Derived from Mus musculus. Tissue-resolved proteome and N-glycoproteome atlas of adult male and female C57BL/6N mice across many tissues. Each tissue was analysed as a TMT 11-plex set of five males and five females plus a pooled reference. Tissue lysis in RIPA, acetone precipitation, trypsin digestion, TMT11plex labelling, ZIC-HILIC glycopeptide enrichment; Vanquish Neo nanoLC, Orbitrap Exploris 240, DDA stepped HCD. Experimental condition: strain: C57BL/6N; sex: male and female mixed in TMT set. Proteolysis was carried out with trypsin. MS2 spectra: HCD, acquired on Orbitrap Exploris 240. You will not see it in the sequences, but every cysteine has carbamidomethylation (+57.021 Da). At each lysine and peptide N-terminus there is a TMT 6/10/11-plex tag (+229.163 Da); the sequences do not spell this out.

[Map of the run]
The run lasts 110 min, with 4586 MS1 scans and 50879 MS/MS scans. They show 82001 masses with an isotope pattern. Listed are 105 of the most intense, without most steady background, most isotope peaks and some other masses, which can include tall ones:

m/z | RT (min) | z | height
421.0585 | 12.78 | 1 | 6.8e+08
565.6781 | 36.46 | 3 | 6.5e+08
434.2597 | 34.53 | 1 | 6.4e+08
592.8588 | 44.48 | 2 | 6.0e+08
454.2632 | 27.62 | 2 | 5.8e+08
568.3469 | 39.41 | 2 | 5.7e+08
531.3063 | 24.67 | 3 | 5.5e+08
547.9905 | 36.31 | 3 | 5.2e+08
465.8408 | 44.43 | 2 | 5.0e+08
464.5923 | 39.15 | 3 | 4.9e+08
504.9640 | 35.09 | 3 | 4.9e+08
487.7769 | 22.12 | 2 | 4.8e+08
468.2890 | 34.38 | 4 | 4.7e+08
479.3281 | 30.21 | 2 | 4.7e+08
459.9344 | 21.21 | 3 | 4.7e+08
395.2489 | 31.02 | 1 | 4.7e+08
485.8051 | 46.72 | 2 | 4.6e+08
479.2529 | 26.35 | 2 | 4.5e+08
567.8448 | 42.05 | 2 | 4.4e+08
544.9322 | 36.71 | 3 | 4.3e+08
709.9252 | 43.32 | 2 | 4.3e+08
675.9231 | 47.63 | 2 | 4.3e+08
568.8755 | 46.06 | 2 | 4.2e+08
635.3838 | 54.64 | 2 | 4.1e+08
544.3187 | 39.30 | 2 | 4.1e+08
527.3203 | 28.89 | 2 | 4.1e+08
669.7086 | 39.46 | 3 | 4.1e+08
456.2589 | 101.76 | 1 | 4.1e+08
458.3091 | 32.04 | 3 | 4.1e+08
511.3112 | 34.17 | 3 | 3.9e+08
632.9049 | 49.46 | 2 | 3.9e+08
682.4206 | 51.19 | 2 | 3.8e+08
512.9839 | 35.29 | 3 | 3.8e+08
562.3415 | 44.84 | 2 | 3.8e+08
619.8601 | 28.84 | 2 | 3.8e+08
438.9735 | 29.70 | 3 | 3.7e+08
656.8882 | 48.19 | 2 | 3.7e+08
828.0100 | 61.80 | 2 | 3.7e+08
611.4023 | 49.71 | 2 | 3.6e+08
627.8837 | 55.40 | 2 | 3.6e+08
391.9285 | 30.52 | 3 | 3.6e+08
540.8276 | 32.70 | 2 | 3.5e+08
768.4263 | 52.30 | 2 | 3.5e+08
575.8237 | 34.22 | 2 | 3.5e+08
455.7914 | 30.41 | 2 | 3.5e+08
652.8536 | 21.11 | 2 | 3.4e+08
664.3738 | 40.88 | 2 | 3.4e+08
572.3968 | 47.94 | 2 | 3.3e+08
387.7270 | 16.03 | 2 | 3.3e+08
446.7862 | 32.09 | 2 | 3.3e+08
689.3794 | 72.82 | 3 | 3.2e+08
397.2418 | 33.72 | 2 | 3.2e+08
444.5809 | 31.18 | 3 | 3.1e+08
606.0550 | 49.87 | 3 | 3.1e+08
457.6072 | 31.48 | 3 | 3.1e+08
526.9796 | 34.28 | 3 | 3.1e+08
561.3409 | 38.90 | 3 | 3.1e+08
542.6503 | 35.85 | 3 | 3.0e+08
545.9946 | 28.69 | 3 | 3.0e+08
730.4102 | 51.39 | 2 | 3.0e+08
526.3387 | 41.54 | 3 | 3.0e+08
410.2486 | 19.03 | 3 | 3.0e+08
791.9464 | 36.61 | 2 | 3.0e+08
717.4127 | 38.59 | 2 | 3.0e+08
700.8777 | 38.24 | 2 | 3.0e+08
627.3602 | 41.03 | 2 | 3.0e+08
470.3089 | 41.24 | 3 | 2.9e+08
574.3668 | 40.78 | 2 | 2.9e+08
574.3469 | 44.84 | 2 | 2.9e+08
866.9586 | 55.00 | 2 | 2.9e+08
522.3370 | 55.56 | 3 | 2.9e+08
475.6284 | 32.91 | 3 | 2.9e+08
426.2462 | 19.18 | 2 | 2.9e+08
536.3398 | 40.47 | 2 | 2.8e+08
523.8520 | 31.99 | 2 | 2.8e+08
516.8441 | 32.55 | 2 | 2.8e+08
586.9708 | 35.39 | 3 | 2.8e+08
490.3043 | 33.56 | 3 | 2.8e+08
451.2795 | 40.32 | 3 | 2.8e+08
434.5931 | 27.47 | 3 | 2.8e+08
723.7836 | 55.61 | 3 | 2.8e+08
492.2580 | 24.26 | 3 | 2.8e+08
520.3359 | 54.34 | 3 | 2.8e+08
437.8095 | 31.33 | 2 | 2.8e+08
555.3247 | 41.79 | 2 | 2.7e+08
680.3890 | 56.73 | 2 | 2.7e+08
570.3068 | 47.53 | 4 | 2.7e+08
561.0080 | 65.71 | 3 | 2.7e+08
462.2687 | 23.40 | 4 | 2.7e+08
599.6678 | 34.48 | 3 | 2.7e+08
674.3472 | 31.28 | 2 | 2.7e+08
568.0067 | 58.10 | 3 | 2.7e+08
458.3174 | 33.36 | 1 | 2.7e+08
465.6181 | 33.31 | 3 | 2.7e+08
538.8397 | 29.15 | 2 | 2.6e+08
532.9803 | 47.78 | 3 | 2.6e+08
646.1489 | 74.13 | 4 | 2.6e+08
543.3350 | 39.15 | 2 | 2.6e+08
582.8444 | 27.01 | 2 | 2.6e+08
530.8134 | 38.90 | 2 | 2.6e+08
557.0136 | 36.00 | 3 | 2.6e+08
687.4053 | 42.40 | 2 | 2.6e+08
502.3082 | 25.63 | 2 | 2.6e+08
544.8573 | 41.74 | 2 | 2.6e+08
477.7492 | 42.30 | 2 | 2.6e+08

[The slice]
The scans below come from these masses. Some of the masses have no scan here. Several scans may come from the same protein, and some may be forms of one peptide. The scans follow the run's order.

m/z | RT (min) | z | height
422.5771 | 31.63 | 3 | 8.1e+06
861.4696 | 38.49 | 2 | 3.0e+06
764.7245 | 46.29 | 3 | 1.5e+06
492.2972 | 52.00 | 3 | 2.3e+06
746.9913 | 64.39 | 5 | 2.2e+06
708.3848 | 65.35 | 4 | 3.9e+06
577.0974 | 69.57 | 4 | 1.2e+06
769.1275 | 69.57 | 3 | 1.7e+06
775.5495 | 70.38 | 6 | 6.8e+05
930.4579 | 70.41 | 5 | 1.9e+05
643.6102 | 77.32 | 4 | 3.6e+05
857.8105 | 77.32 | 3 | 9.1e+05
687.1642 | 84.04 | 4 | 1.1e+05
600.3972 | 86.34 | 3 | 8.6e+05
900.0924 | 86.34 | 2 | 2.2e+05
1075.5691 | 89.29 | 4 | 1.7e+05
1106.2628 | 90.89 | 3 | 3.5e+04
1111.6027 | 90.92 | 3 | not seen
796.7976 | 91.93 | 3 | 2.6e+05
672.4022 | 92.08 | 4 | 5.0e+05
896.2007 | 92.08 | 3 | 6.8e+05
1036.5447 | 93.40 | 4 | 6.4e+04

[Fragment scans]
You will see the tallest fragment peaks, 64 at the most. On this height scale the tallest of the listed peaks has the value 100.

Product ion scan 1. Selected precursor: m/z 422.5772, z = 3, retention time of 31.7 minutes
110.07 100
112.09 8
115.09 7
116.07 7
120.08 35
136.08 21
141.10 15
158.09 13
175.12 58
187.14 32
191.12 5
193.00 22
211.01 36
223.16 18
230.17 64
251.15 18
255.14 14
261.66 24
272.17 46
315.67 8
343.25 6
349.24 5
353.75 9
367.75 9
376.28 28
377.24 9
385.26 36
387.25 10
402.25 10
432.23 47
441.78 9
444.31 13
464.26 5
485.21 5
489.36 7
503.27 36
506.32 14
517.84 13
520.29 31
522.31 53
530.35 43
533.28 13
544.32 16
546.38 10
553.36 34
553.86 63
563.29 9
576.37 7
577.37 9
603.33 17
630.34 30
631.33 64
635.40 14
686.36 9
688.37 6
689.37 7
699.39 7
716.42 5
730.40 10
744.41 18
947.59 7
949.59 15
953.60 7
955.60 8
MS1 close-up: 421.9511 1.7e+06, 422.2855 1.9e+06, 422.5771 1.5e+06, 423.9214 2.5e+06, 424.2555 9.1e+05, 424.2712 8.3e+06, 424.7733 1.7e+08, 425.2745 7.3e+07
Match: SDAQIHIPR 0.99
Interpreted peaks:
- imm. H, 110.07
- imm. R-NH3, 112.09
- y1-NH3, 158.09
- y1, 175.12
- whole tag, 230.17
- y2-NH3, 255.14
- y4^2, 261.66
- y2, 272.17
- y3, 385.26
- b2, 432.23
- b3, 503.27
- y4, 522.31
- a4, 603.33
- b4, 631.33
- y5, 635.40
- a5, 716.42
- b5, 744.41

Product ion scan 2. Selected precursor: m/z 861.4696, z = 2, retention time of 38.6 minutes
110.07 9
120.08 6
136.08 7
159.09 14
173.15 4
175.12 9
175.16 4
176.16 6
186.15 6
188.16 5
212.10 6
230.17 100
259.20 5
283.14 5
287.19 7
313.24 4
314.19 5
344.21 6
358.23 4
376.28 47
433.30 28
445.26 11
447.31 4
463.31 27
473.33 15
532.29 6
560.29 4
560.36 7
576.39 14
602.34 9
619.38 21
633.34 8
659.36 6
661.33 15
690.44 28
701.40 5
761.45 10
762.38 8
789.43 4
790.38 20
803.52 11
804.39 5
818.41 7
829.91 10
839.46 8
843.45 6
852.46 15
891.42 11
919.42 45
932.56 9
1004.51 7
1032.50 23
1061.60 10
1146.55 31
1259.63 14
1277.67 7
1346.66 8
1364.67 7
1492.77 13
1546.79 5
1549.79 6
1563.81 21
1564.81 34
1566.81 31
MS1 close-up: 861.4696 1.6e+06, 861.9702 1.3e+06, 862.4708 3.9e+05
Match: GGTSEEEINLSK 0.99
Interpreted peaks:
- whole tag, 230.17
- a1, 259.20
- b1, 287.19
- b2, 344.21
- y1, 376.28
- b3, 445.26
- y2, 463.31
- b4, 532.29
- y3, 576.39
- a5, 633.34
- b5, 661.33
- y4, 690.44
- a6, 762.38
- b6, 790.38
- y5, 803.52
- p-H2O^2, 852.46
- a7, 891.42
- b7, 919.42
- y6, 932.56
- a8, 1004.51
- b8, 1032.50
- y7, 1061.60
- b9, 1146.55
- b10, 1259.63
- y9, 1277.67
- b11, 1346.66

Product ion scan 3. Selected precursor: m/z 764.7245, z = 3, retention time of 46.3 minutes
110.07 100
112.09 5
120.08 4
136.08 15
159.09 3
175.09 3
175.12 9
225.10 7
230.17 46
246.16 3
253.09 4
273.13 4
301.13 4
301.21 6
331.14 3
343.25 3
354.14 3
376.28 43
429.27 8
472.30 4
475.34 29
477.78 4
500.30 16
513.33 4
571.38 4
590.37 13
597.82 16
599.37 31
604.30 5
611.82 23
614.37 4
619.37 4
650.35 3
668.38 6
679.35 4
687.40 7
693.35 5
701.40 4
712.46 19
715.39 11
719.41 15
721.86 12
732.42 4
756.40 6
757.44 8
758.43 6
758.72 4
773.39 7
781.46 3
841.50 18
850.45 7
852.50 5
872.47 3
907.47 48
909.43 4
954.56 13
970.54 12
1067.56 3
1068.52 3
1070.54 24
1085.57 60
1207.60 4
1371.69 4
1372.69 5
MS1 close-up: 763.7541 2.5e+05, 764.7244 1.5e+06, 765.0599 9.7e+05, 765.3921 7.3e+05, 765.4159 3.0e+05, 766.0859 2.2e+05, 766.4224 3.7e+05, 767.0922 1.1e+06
Match: AQAVLEEDHYGMEDVK 0.99
Interpreted peaks:
- imm. H, 110.07
- imm. Y, 136.08
- int DH-CO, 225.10
- whole tag, 230.17
- int DH, 253.09
- int HY-CO, 273.13
- int HY, 301.13
- b1, 301.21
- y1, 376.28
- b2, 429.27
- y2, 475.34
- b3, 500.30
- a4, 571.38
- y3, 590.37
- b4, 599.37
- y8^2, 604.30
- b9^2, 611.82
- b10^2, 693.35
- y4-H2O, 701.40
- b5, 712.46
- y4, 719.41
- b11^2, 721.86
- p-H2O^3, 758.72
- b6, 841.50
- y5, 850.45
- y6, 907.47
- b7, 970.54
- b8-H2O, 1067.56
- y7, 1070.54
- b8, 1085.57
- y8, 1207.60

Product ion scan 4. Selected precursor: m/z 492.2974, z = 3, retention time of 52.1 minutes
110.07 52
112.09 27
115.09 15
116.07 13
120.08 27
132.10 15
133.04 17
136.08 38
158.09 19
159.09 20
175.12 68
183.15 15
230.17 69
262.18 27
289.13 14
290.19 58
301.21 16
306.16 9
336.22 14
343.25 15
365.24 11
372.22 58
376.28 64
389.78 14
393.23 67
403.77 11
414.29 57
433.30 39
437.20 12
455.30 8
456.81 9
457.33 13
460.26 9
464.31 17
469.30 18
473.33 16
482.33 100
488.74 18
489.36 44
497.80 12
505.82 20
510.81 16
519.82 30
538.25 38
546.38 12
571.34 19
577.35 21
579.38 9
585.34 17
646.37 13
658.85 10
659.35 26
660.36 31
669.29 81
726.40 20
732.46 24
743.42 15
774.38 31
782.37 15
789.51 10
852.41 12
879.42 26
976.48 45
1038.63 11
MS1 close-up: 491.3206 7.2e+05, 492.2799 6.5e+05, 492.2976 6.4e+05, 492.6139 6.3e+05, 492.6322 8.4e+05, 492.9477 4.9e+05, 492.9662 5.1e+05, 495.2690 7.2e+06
Match: RLEDWLGK 0.95
Interpreted peaks:
- imm. R-NH3, 112.09
- imm. W, 159.09
- whole tag, 230.17
- b4^2, 372.22
- y1, 376.28
- y2, 433.30
- b2-NH3, 482.33
- y3, 546.38
- b4-NH3, 726.40
- y4, 732.46
- b4, 743.42

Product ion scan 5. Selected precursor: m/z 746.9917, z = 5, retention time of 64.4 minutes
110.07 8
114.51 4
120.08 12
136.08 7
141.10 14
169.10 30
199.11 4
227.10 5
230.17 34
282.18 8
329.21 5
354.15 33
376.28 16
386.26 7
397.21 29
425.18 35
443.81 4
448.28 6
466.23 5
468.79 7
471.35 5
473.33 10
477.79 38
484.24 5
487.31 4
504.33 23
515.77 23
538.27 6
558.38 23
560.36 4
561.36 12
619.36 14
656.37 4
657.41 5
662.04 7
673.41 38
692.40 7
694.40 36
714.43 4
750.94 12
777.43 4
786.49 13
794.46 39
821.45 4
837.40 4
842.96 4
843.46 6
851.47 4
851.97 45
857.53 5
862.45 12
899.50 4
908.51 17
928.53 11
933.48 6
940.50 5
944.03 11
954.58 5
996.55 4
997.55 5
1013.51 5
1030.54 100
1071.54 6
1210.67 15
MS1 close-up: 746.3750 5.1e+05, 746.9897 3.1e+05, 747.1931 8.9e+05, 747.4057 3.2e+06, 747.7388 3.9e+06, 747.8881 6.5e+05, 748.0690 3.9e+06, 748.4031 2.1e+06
Match: AFLMEQDPENDFLVTSHIHLHVPEGATPK 0.90
Interpreted peaks:
- imm. H, 110.07
- imm. F, 120.08
- whole tag, 230.17
- y1, 376.28
- b2, 448.28
- y2, 473.33
- b3, 561.36
- b4, 692.40
- b5, 821.45
- y7, 928.53
- p^4, 933.48

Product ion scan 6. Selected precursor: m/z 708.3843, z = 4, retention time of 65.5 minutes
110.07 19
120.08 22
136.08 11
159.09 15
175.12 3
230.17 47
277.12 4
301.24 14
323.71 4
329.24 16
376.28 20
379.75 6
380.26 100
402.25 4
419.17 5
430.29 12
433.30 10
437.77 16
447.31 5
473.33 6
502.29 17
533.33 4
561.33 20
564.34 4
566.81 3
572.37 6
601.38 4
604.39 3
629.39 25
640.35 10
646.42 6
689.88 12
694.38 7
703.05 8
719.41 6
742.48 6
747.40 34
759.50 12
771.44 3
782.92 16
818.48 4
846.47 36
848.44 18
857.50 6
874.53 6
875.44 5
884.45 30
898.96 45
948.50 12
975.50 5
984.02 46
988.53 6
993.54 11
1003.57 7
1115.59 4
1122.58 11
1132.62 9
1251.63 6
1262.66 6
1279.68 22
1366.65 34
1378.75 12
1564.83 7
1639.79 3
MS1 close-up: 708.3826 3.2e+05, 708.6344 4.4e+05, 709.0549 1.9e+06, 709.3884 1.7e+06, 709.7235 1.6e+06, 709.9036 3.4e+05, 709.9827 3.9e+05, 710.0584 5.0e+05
Match: GNWGHLDQVAALHWVQDNIAK 0.60; alternatively another sequence or form 0.40
Interpreted peaks:
- imm. H, 110.07
- imm. W, 159.09
- whole tag, 230.17
- y1, 376.28
- y2-NH3, 430.29
- y2, 447.31
- y5-H2O, 771.44
- b14-H2O^2, 898.96
- b15-H2O^2, 948.50
Probably co-isolated: VTMWVFEEDIGGRK, 3+, precursor 709.05. Ions: b3 561.33, y4 646.42, b4 747.40, y5 759.50, b5 846.47, y6 874.53, b6 993.54, y7 1003.57, b7 1122.58, y8 1132.62, b8 1251.63, y9 1279.68, b9 1366.65, y10 1378.75, y11 1564.83

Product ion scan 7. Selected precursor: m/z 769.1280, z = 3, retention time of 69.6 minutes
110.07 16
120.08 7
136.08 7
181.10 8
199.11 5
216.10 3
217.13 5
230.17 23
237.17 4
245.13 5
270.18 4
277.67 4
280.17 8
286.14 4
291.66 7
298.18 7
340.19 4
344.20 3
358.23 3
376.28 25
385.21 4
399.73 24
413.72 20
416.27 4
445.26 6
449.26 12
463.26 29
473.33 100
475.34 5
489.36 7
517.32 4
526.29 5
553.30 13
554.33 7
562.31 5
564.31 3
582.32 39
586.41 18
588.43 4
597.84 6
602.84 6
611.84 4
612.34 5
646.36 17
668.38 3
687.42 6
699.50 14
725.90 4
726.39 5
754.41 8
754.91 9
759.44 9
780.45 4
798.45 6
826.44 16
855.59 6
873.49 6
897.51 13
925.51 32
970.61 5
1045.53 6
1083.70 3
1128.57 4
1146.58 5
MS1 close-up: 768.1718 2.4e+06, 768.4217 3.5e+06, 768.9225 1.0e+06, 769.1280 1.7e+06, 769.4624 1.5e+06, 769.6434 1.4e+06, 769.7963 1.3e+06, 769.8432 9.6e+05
Match: QSHPFVPTVLDGVLLPK 0.99
Interpreted peaks:
- imm. H, 110.07
- imm. F, 120.08
- int PT-H2O, 181.10
- int PT, 199.11
- int PF-CO, 217.13
- whole tag, 230.17
- y2^2, 237.17
- int PF, 245.13
- int GVL, 270.18
- int VPT-H2O, 280.17
- int LDG, 286.14
- b3^2, 291.66
- int VPT, 298.18
- b4^2, 340.19
- int PFV, 344.20
- b1, 358.23
- y1, 376.28
- int VLDG, 385.21
- b5^2, 413.72
- b2, 445.26
- b6^2, 463.26
- y2, 473.33
- int PTVLD, 526.29
- b8-H2O^2, 553.30
- a3, 554.33
- b8^2, 562.31
- b3-H2O, 564.31
- b3, 582.32
- y3, 586.41
- b9-H2O^2, 602.84
- b9^2, 611.84
- b9^2 13C, 612.34
- b10^2, 668.38
- y4, 699.50
- b11^2, 725.90
- b11^2 13C, 726.39
- b12^2, 754.41
- b12^2 13C, 754.91
- a5, 798.45
- b5, 826.44
- y6, 855.59
- a6, 897.51
- b6, 925.51
- y7, 970.61
- y8, 1083.70

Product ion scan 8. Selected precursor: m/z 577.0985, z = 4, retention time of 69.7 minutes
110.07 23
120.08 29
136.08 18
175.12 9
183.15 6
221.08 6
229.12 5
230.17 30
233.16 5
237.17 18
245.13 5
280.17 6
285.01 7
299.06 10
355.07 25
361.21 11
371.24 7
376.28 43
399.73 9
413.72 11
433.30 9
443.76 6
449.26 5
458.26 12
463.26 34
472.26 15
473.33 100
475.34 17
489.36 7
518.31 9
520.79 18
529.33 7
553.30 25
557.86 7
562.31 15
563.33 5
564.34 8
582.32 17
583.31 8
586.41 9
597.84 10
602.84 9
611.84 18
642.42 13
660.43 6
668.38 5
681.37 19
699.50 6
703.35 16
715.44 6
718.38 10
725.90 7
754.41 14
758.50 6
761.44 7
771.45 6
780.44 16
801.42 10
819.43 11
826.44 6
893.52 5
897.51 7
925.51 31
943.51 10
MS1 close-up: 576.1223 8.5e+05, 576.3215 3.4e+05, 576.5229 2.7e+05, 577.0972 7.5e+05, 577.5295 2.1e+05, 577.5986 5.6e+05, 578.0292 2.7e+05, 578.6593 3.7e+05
Same neutral mass as scan 7, in a different charge state and at about the same time. Recurring here: scan 7's b10^2, b11^2, b12^2, y1, y2, y2^2, y3 and y4.
Match: QSHPFVPTVLDGVLLPK 0.99
Interpreted peaks:
- imm. H, 110.07
- imm. F, 120.08
- int LD, 229.12
- whole tag, 230.17
- y2^2, 237.17
- int PF, 245.13
- y1, 376.28
- b5^2, 413.72
- b6^2, 463.26
- y2, 473.33
- b8-H2O^2, 553.30
- b8^2, 562.31
- b3, 582.32
- int PTVLDG, 583.31
- y3, 586.41
- b9-H2O^2, 602.84
- b9^2, 611.84
- b10^2, 668.38
- y4, 699.50
- b11^2, 725.90
- b12^2, 754.41
- b5, 826.44
- a6, 897.51
- b6, 925.51

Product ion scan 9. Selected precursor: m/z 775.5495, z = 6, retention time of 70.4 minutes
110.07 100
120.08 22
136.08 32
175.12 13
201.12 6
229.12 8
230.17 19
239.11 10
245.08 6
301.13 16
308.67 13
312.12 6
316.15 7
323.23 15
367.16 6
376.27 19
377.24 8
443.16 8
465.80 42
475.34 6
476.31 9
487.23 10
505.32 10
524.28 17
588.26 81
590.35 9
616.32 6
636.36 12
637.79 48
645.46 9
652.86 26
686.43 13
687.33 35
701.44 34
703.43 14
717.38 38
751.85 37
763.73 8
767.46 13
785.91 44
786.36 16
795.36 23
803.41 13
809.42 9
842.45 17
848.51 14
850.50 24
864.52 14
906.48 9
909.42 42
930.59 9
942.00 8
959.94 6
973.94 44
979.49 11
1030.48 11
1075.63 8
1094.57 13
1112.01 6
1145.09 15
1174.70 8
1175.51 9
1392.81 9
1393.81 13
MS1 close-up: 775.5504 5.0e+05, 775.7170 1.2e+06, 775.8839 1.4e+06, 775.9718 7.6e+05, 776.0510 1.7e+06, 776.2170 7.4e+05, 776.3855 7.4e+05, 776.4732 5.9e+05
Match: RDDNNESDVVESLDEIYHTGTFAQIHEMQDLGDKLR 0.99
Interpreted peaks:
- imm. H, 110.07
- imm. F, 120.08
- imm. Y, 136.08
- y1, 175.12
- int SL, 201.12
- int VE, 229.12
- whole tag, 230.17
- int HT, 239.11
- int DE, 245.08
- int YH, 301.13
- b3^2, 308.67
- int VES, 316.15
- y3^2, 323.23
- y6^2, 465.80
- b6^2, 487.23
- y11^3, 524.28
- b8^2, 588.26
- b3, 616.32
- b9^2, 637.79
- y3, 645.46
- y9^2, 652.86
- b10^2, 687.33
- y10^2, 717.38
- b11^2, 751.85
- y18^3, 763.73
- y11^2, 785.91
- b12-H2O^2, 786.36
- b12^2, 795.36
- y19^3, 809.42
- y12^2, 842.45
- y13^2, 906.48
- b14^2, 909.42
- y6, 930.59
- y14^2, 942.00
- b15^2, 973.94
- b16^2, 1030.48
- y17^2, 1094.57
- b17^2, 1112.01
- y18^2, 1145.09
- b8, 1175.51
Probably co-isolated: FVNLFPEVK, 2+, precursor 775.97. Ions: y1 376.27, y2 475.34, b2 476.31, b3 590.35, y4 701.44, b4 703.43, y5 848.51, b5 850.50, y7 1075.63, y8 1174.70

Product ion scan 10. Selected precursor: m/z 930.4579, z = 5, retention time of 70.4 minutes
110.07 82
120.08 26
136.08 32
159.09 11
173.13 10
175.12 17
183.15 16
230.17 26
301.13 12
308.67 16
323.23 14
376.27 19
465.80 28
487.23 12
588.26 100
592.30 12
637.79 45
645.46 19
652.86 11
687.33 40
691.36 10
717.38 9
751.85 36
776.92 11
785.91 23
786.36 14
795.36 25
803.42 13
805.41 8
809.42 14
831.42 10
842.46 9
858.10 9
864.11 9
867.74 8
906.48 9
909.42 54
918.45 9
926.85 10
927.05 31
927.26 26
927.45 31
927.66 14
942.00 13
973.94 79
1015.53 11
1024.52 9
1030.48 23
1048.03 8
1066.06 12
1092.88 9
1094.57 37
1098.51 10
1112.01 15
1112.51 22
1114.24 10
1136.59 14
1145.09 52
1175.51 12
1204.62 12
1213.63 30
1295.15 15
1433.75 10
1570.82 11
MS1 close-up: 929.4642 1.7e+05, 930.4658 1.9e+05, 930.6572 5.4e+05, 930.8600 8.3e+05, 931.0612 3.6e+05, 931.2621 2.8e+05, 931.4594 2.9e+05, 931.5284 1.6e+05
The same neutral mass as scan 9, in a different charge state and at about the same time. The peaks in common include scan 9's y10^2, y11^2, y12^2, y13^2, y14^2, y17^2, y18^2 and y19^3.
Match: RDDNNESDVVESLDEIYHTGTFAQIHEMQDLGDKLR 0.99
Interpreted peaks:
- imm. H, 110.07
- imm. F, 120.08
- imm. Y, 136.08
- y1, 175.12
- whole tag, 230.17
- int YH, 301.13
- b3^2, 308.67
- y3^2, 323.23
- y6^2, 465.80
- b6^2, 487.23
- b8^2, 588.26
- b9^2, 637.79
- y3, 645.46
- y9^2, 652.86
- b10^2, 687.33
- y10^2, 717.38
- b11^2, 751.85
- y11^2, 785.91
- b12-H2O^2, 786.36
- b12^2, 795.36
- y19^3, 809.42
- y12^2, 842.46
- y13^2, 906.48
- b14^2, 909.42
- p-H2O^5, 926.85
- p-NH3^5, 927.05
- p-NH3^5 13C, 927.26
- p-NH3^5 13C2, 927.45
- p-NH3^5 13C3, 927.66
- y14^2, 942.00
- b15^2, 973.94
- y15^2, 1015.53
- b16^2, 1030.48
- y16^2, 1066.06
- y17^2, 1094.57
- b17^2, 1112.01
- b17^2 13C, 1112.51
- y18-NH3^2, 1136.59
- y18^2, 1145.09
- b8, 1175.51
- y19-H2O^2, 1204.62
- y19^2, 1213.63
- y20^2, 1295.15
- y10, 1433.75
- y11, 1570.82

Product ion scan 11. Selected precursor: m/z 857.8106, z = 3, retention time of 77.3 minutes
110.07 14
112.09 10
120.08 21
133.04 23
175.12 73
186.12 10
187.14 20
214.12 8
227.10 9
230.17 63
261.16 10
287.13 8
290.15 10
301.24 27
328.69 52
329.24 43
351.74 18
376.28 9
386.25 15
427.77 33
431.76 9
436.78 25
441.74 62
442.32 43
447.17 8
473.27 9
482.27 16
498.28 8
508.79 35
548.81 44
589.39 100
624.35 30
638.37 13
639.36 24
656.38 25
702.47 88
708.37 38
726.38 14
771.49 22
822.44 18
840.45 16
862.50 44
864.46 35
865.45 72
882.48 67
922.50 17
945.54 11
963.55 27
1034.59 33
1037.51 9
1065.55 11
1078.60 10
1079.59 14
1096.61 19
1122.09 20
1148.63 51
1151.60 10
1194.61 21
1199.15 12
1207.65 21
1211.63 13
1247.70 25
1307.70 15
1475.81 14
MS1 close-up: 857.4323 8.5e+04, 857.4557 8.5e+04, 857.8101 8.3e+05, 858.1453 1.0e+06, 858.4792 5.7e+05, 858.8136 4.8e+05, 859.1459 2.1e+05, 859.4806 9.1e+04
Match: VLFICTANVIDTIPEPLRDR 0.99
Interpreted peaks:
- imm. R-NH3, 112.09
- imm. F, 120.08
- imm. C(cam), 133.04
- y1, 175.12
- int NV-CO, 186.12
- int NV, 214.12
- int PE, 227.10
- whole tag, 230.17
- int LF, 261.16
- int TAN, 287.13
- y2, 290.15
- a1, 301.24
- y5^2, 328.69
- b1, 329.24
- y7^2, 441.74
- b2, 442.32
- int CTAN, 447.17
- int PLRD, 482.27
- y8^2, 498.28
- y9^2, 548.81
- b3, 589.39
- y5-H2O, 638.37
- y5-NH3, 639.36
- y5, 656.38
- b4, 702.47
- int PEPLRD, 708.37
- b5, 862.50
- y7-H2O, 864.46
- y7-NH3, 865.45
- y7, 882.48
- b6-H2O, 945.54
- b6, 963.55
- b7, 1034.59
- y18^2, 1065.55
- y9-H2O, 1078.60
- y9-NH3, 1079.59
- y9, 1096.61
- y19^2, 1122.09
- b8, 1148.63
- y10-NH3, 1194.61
- b19^2, 1199.15
- y10, 1211.63
- b9, 1247.70
- y11-NH3, 1307.70
- b11, 1475.81

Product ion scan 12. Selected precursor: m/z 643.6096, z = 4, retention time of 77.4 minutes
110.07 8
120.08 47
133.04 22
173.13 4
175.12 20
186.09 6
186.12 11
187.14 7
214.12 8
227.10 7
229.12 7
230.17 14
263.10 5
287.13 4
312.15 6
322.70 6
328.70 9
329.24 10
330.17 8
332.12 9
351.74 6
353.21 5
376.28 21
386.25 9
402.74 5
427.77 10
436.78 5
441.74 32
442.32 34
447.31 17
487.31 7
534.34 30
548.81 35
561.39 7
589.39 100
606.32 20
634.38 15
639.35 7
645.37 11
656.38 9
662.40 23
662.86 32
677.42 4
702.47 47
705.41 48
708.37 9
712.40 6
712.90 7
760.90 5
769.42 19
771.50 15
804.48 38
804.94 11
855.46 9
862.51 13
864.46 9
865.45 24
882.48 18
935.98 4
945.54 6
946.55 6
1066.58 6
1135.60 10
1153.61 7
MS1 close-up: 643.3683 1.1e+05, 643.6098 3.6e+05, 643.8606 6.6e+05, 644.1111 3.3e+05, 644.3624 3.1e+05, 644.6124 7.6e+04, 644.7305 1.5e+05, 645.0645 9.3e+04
Same neutral mass as scan 11, at another charge and at about the same time. Shared peaks include scan 11's b4, b5, y1, y5, y5^2, y7, y7^2 and y9^2.
Match: VLFICTANVIDTIPEPLRDR 0.99
Interpreted peaks:
- imm. F, 120.08
- imm. C(cam), 133.04
- y1, 175.12
- int AN, 186.09
- int NV-CO, 186.12
- int NV, 214.12
- int PE, 227.10
- int ID, 229.12
- whole tag, 230.17
- int TAN, 287.13
- int IDT-H2O, 312.15
- y5^2, 328.70
- b1, 329.24
- int IDT, 330.17
- y7^2, 441.74
- b2, 442.32
- y9^2, 548.81
- a3, 561.39
- b3, 589.39
- y10^2, 606.32
- p-NH3^4, 639.35
- y5, 656.38
- y11^2, 662.86
- b4, 702.47
- int PEPLRD, 708.37
- y12^2, 712.40
- y12^2 13C, 712.90
- y13-NH3^2, 760.90
- y13^2, 769.42
- y14^2, 804.94
- y15^2, 855.46
- b5, 862.51
- y7-H2O, 864.46
- y7-NH3, 865.45
- y7, 882.48
- b6-H2O, 945.54
Probably co-isolated: GSIFAVFDSIQSAK, 3+, precursor 643.37. Ions: y1 376.28, y2 447.31, b3 487.31, y3 534.34, b4 634.38, y4 662.40, b5 705.41, b6 804.48, b8 1066.58, b9 1153.61

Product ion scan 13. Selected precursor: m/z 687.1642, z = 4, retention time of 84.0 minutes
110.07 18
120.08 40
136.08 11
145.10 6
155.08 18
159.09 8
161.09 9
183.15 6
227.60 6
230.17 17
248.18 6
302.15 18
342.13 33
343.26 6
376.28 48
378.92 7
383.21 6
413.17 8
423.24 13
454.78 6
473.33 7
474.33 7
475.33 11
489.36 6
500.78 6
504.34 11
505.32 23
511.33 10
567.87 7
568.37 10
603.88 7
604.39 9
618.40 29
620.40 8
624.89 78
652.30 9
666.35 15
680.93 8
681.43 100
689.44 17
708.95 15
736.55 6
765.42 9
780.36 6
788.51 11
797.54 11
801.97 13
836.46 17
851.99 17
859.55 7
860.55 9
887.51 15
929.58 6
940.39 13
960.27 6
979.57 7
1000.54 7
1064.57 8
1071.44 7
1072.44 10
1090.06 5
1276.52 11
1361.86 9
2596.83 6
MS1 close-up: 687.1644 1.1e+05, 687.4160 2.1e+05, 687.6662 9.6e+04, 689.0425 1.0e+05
Match: KSSFLLNLPEDAIAVAIEK 0.99
Interpreted peaks:
- imm. F, 120.08
- whole tag, 230.17
- int PED, 342.13
- y1, 376.28
- int PEDA, 413.17
- b4^2, 454.78
- y2, 505.32
- b5^2, 511.33
- b6^2, 567.87
- y3, 618.40
- b7^2, 624.89
- b8^2, 681.43
- y4, 689.44
- y5, 788.51
- b11^2, 851.99
- y6, 859.55
- b12^2, 887.51
- b14^2, 979.57
- b8, 1361.86

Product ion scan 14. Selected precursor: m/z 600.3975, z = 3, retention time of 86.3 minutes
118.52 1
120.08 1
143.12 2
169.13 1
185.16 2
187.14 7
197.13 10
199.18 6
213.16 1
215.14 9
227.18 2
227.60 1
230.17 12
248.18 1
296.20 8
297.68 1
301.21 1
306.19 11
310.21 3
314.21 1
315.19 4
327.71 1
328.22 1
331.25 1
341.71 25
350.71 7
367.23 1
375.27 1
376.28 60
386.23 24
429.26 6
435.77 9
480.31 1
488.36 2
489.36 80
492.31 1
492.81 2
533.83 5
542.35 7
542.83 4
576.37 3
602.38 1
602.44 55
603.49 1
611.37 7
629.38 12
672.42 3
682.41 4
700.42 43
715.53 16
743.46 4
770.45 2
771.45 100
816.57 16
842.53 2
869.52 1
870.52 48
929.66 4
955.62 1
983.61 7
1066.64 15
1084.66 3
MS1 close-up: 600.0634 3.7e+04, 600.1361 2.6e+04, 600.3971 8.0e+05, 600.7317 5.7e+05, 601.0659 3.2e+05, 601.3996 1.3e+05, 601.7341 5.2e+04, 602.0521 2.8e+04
Match: AQLSAAVLTLLIK 0.99
Interpreted peaks:
- int VL-CO, 185.16
- int LT-CO, 187.14
- int LT-H2O, 197.13
- int LL-CO, 199.18
- int VL, 213.16
- int LT, 215.14
- int LL, 227.18
- whole tag, 230.17
- int VLT-H2O, 296.20
- b1, 301.21
- int LTL-H2O, 310.21
- int VLT, 314.21
- int LTL, 328.22
- y1, 376.28
- b2, 429.26
- y2, 489.36
- b3, 542.35
- y3, 602.44
- b4-H2O, 611.37
- b4, 629.38
- a5, 672.42
- b5-H2O, 682.41
- b5, 700.42
- y4, 715.53
- a6, 743.46
- b6, 771.45
- y5, 816.57
- a7, 842.53
- b7, 870.52
- y6, 929.66
- a8, 955.62
- b8, 983.61
- b9-H2O, 1066.64
- b9, 1084.66

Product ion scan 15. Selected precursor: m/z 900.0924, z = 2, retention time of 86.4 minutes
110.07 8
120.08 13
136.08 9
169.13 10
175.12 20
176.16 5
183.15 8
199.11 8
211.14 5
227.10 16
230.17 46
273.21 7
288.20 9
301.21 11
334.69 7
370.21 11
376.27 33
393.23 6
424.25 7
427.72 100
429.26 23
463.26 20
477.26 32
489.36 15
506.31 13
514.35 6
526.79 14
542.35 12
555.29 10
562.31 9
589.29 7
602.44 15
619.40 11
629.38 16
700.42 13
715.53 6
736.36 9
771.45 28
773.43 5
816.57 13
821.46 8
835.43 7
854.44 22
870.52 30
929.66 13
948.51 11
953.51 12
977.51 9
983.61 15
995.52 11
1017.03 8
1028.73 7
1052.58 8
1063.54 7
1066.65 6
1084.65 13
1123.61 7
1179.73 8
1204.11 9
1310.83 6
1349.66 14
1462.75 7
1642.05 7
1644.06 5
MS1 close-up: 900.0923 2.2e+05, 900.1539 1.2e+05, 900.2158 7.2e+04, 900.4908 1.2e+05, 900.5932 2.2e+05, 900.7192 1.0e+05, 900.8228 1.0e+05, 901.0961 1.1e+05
The same neutral mass as scan 14, in a different charge state and at about the same time. Recurring here: that scan's b8, b9, y1, y2, y3, y4, y5 and y6.
Match: AQLSAAVLTLLIK 0.99
Interpreted peaks:
- whole tag, 230.17
- a1, 273.21
- b1, 301.21
- y1, 376.27
- b2, 429.26
- y2, 489.36
- a3, 514.35
- b3, 542.35
- y3, 602.44
- b4, 629.38
- b5, 700.42
- y4, 715.53
- b6, 771.45
- y5, 816.57
- b7, 870.52
- y6, 929.66
- b8, 983.61
- y7, 1028.73
- b9-H2O, 1066.65
- b9, 1084.65
- b10-H2O, 1179.73
- b11, 1310.83
Probably co-isolated: GHMLADVVAIIGTQDIVFGEIDR, 3+, precursor 900.15. Ions: y1 175.12, b2 424.25, b3 555.29, y5 589.29, y6 736.36, y7 835.43, b6 854.44, y8 948.51, b7 953.51, b8 1052.58, y9 1063.54, b9 1123.61, y12 1349.66, y13 1462.75

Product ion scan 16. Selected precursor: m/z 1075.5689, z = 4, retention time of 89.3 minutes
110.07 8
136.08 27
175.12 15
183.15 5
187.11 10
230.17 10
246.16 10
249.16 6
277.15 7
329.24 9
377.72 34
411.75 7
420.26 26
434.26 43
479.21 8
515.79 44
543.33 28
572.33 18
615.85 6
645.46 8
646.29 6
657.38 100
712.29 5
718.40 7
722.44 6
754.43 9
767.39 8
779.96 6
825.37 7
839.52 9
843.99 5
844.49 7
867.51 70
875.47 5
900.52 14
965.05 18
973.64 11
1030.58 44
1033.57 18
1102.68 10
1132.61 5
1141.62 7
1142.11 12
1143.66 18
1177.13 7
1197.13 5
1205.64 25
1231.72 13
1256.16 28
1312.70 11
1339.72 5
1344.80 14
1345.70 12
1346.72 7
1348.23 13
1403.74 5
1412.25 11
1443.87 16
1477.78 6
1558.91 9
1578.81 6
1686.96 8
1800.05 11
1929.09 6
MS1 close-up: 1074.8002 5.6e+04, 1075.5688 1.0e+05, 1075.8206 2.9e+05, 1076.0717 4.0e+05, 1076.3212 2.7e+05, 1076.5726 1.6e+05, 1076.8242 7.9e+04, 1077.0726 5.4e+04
Match: VVDNPIYLSDMGAALTGAESHELQDVLEETNILKR 0.99
Interpreted peaks:
- imm. H, 110.07
- imm. Y, 136.08
- y1, 175.12
- whole tag, 230.17
- int IY-CO, 249.16
- int IY, 277.15
- b1, 329.24
- int YLSD, 479.21
- b3, 543.33
- y3, 645.46
- b4, 657.38
- y16^3, 718.40
- y10^2, 722.44
- b5, 754.43
- y11^2, 779.96
- a6, 839.52
- y12^2, 843.99
- y12^2 13C, 844.49
- b6, 867.51
- y21^3, 875.47
- y13^2, 900.52
- y14^2, 965.05
- y6, 973.64
- b7, 1030.58
- y15^2, 1033.57
- y7, 1102.68
- y17-H2O^2, 1132.61
- y17^2, 1141.62
- y17^2 13C, 1142.11
- b8, 1143.66
- y18^2, 1177.13
- y19-NH3^2, 1197.13
- y19^2, 1205.64
- y8, 1231.72
- y20^2, 1256.16
- y21^2, 1312.70
- y22-NH3^2, 1339.72
- y9, 1344.80
- y22^2, 1348.23
- y24-NH3^2, 1403.74
- y24^2, 1412.25
- y10, 1443.87
- y25^2, 1477.78
- y11, 1558.91
- y27^2, 1578.81
- y12, 1686.96
- y13, 1800.05
- y14, 1929.09

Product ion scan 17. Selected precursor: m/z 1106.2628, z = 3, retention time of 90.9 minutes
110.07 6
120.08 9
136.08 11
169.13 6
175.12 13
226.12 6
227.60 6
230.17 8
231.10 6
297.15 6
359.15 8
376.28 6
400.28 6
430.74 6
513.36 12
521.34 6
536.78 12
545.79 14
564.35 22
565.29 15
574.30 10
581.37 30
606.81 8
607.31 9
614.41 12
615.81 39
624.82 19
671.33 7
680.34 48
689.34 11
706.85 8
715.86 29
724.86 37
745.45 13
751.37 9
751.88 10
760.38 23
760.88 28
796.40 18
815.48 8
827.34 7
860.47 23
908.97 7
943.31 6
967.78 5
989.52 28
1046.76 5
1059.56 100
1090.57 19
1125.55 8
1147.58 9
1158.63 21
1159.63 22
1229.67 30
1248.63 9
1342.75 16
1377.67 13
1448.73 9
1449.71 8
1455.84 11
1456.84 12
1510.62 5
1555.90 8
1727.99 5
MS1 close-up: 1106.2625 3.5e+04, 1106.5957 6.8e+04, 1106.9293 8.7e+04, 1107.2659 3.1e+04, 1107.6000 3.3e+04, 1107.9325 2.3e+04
Match: AVLTMDETGTEAAAATVLLAVPYSMPPIVR 0.99
Interpreted peaks:
- imm. Y, 136.08
- y1, 175.12
- whole tag, 230.17
- int ET, 231.10
- int GTEA, 359.15
- b2, 400.28
- b3, 513.36
- y5-NH3, 564.35
- y5, 581.37
- b4, 614.41
- b5, 745.45
- b6, 860.47
- b7, 989.52
- y9, 1059.56
- b8, 1090.57
- b9, 1147.58
- y10, 1158.63
- y10 13C, 1159.63
- y11, 1229.67
- b10, 1248.63
- y12, 1342.75
- b11, 1377.67
- b12, 1448.73
- y13, 1455.84
- y13 13C, 1456.84

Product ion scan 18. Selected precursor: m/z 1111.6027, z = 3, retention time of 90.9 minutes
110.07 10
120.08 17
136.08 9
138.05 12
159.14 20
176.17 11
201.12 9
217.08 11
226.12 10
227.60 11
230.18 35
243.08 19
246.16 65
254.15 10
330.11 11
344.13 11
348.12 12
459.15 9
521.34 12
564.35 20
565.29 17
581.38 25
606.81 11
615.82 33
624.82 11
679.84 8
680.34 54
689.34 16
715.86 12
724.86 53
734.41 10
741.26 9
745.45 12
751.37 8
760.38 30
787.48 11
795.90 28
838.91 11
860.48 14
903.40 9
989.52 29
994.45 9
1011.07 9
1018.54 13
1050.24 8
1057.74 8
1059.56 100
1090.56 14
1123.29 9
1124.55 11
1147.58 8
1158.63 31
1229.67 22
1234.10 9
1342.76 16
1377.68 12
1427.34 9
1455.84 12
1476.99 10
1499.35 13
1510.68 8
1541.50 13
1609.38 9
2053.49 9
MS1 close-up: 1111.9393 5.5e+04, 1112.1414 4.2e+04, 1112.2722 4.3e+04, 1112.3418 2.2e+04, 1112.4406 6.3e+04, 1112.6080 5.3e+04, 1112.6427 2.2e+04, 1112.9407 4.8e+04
Relative to scan 17, the neutral mass is about 16.02 Da heavier. The peaks in common include scan 17's b5, b6, b7, b8, b9, b11 and y5.
Match: AVLTMDETGTEAAAATVLLAVPYSM[Oxidation]PPIVR 0.60; alternatively another sequence or form 0.40
Interpreted peaks:
- imm. Y, 136.08
- y5-NH3, 564.35
- y5, 581.38
- b5, 745.45
- b6, 860.48
- b7, 989.52
- b8, 1090.56
- b9, 1147.58
- b11, 1377.68

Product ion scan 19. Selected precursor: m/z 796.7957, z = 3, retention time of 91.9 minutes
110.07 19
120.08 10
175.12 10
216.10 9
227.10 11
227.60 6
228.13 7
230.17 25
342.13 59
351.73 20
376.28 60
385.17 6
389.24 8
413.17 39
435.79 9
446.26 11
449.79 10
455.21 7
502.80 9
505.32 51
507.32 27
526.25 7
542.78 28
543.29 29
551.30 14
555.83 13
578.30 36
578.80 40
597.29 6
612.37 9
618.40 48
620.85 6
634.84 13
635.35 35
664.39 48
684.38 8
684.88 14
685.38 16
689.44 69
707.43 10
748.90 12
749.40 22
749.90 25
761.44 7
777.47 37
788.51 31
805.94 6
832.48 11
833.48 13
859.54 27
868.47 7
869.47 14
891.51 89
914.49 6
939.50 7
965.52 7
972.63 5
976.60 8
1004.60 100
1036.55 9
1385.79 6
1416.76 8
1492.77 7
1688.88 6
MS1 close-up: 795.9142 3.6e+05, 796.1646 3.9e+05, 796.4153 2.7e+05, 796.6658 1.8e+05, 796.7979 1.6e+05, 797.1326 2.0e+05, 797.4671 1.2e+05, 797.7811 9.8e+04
Compared with scan 13, this peptide measures about 357.26 Da lighter. The peaks in common include that scan's y1, y2, y3, y4, y5 and y6. Shifted by that mass: that scan's b8 to 1004.60 (b7 here).
Match: SSFLLNLPEDAIAVAIEK 0.99
Interpreted peaks:
- imm. F, 120.08
- int PE, 227.10
- int LN, 228.13
- whole tag, 230.17
- int PED, 342.13
- y1, 376.28
- int PEDA, 413.17
- int LPED, 455.21
- y2, 505.32
- int PEDAI, 526.25
- b3, 551.30
- int PEDAIA, 597.29
- y3, 618.40
- b4, 664.39
- y11-NH3^2, 684.38
- y11-NH3^2 13C, 684.88
- y11-NH3^2 13C2, 685.38
- y4, 689.44
- b5, 777.47
- y5, 788.51
- y6, 859.54
- b6, 891.51
- y7, 972.63
- a7, 976.60
- b7, 1004.60
- b11, 1416.76

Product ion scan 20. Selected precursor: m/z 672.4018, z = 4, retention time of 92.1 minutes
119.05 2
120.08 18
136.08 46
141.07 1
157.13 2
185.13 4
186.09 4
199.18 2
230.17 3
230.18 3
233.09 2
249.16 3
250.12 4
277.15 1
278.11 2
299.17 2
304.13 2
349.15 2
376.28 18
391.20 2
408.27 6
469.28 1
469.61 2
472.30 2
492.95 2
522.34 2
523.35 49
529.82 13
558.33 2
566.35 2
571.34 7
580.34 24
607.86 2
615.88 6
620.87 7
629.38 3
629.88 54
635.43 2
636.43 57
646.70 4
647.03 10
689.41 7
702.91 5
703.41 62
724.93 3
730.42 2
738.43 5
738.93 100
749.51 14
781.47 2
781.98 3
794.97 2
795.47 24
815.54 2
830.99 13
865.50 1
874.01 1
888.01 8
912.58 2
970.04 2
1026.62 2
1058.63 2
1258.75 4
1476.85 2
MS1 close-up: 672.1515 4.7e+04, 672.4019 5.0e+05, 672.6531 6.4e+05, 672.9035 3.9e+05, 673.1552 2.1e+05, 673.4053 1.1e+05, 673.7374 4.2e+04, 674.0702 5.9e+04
Match: KLDQDTVFALANYILFK 0.99
Interpreted peaks:
- imm. F, 120.08
- imm. Y, 136.08
- int AL-CO, 157.13
- int AL, 185.13
- int AN, 186.09
- int YI-CO, 249.16
- int NY-CO, 250.12
- int YI, 277.15
- int NY, 278.11
- int LAN, 299.17
- int ANY, 349.15
- y1, 376.28
- int NYI, 391.20
- b3^2, 408.27
- b4^2, 472.30
- y2, 523.35
- b5^2, 529.82
- b6-H2O^2, 571.34
- b6^2, 580.34
- b7-H2O^2, 620.87
- b7^2, 629.88
- y3, 636.43
- b8^2, 703.41
- b9-NH3^2, 730.42
- b9^2, 738.93
- y4, 749.51
- b10^2, 795.47
- b3, 815.54
- b11^2, 830.99
- b12^2, 888.01
- y5, 912.58
- y6, 1026.62
- b5, 1058.63
- b7, 1258.75
- b9, 1476.85

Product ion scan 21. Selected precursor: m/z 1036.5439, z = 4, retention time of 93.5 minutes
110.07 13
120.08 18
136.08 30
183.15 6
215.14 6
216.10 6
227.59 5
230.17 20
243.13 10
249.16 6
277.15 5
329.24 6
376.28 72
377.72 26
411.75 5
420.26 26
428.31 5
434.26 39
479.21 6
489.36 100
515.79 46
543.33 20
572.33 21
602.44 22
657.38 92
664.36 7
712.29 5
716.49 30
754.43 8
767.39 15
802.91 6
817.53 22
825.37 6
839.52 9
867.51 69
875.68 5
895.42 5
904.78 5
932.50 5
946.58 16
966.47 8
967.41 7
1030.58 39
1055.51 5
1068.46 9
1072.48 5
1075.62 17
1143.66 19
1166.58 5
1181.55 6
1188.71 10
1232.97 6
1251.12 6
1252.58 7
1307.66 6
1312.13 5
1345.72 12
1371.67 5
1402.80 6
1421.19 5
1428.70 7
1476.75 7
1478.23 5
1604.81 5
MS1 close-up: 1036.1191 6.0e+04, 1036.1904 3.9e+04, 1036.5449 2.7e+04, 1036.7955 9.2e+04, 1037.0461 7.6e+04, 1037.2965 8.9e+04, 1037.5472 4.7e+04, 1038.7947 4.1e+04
Against scan 16, this peptide measures about 156.10 Da lighter. Shared peaks include scan 16's b1, b3, b4, b5, b6, b7 and b8. Shifted by that mass: scan 16's y3 to 489.36 (y2 here), y6 to 817.53 (y5 here), y7 to 946.58 (y6 here), y8 to 1075.62 (y7 here), y9 to 1188.71 (y8 here).
Match: VVDNPIYLSDMGAALTGAESHELQDVLEETNILK 0.99
Interpreted peaks:
- imm. H, 110.07
- imm. Y, 136.08
- int LT, 215.14
- int TN, 216.10
- whole tag, 230.17
- int EL, 243.13
- int IY-CO, 249.16
- int IY, 277.15
- b1, 329.24
- y1, 376.28
- b2, 428.31
- int YLSD, 479.21
- y2, 489.36
- b3, 543.33
- y3, 602.44
- b4, 657.38
- y4, 716.49
- b5, 754.43
- y5, 817.53
- a6, 839.52
- b6, 867.51
- y6, 946.58
- b7, 1030.58
- y7, 1075.62
- b8, 1143.66
- y8, 1188.71
- b10, 1345.72
- y10, 1402.80
- b25^2, 1428.70
- b11, 1476.75
- b26^2, 1478.23
- b13, 1604.81

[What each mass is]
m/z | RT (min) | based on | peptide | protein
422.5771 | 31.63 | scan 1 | SDAQIHIPR | Serpina1d
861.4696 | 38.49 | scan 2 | GGTSEEEINLSK | Ces1e
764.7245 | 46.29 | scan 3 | AQAVLEEDHYGMEDVK | Lonp1
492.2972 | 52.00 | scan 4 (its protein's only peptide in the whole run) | RLEDWLGK | Mars1 (rests on one peptide)
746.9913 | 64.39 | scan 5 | AFLMEQDPENDFLVTSHIHLHVPEGATPK | Lonp1
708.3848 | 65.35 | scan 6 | GNWGHLDQVAALHWVQDNIAK (uncertain) | Ces1e, if the peptide is right
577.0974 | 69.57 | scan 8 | QSHPFVPTVLDGVLLPK | Ces1e
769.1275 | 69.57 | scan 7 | QSHPFVPTVLDGVLLPK | Ces1e
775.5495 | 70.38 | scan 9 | RDDNNESDVVESLDEIYHTGTFAQIHEMQDLGDKLR | Lonp1
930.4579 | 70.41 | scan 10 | RDDNNESDVVESLDEIYHTGTFAQIHEMQDLGDKLR | Lonp1
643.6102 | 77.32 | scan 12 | VLFICTANVIDTIPEPLRDR | Lonp1
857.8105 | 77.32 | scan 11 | VLFICTANVIDTIPEPLRDR | Lonp1
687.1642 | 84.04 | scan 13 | KSSFLLNLPEDAIAVAIEK | Ces1e
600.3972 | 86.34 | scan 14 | AQLSAAVLTLLIK | Lonp1
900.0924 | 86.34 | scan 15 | AQLSAAVLTLLIK | Lonp1
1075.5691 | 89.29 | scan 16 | VVDNPIYLSDMGAALTGAESHELQDVLEETNILKR | Lonp1
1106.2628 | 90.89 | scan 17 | AVLTMDETGTEAAAATVLLAVPYSMPPIVR | a variant or close relative of Serpina1d
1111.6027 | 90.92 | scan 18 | AVLTMDETGTEAAAATVLLAVPYSM[Oxidation]PPIVR (uncertain) | a variant or close relative of Serpina1d, if the peptide is right
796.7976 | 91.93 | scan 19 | SSFLLNLPEDAIAVAIEK | Ces1e
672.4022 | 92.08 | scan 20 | KLDQDTVFALANYILFK | Serpina1d (or a close relative)
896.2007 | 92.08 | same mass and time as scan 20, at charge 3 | KLDQDTVFALANYILFK | Serpina1d (or a close relative)
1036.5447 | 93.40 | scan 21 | VVDNPIYLSDMGAALTGAESHELQDVLEETNILK | Lonp1

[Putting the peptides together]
- Scans 1, 17 and 20: 3 peptides of Alpha-1-antitrypsin 1-4 (Serpina1d, Q00897) or of its close relatives. Scan 18 may belong here too.
- Scans 2, 7, 8, 13 and 19: 4 peptides of Carboxylesterase 1E (Ces1e, Q64176). These scans cover residues 314-330, 383-401 and 482-493 of its 562 residues. Scan 6 may belong here too.
- Scans 3, 5, 9, 10, 11, 12, 14, 15, 16 and 21: 7 peptides of Lon protease homolog, mitochondrial (Lonp1, Q8CGK3). These scans cover residues 158-193, 313-347, 472-487, 622-641, 678-690 and 812-840 of its 949 residues.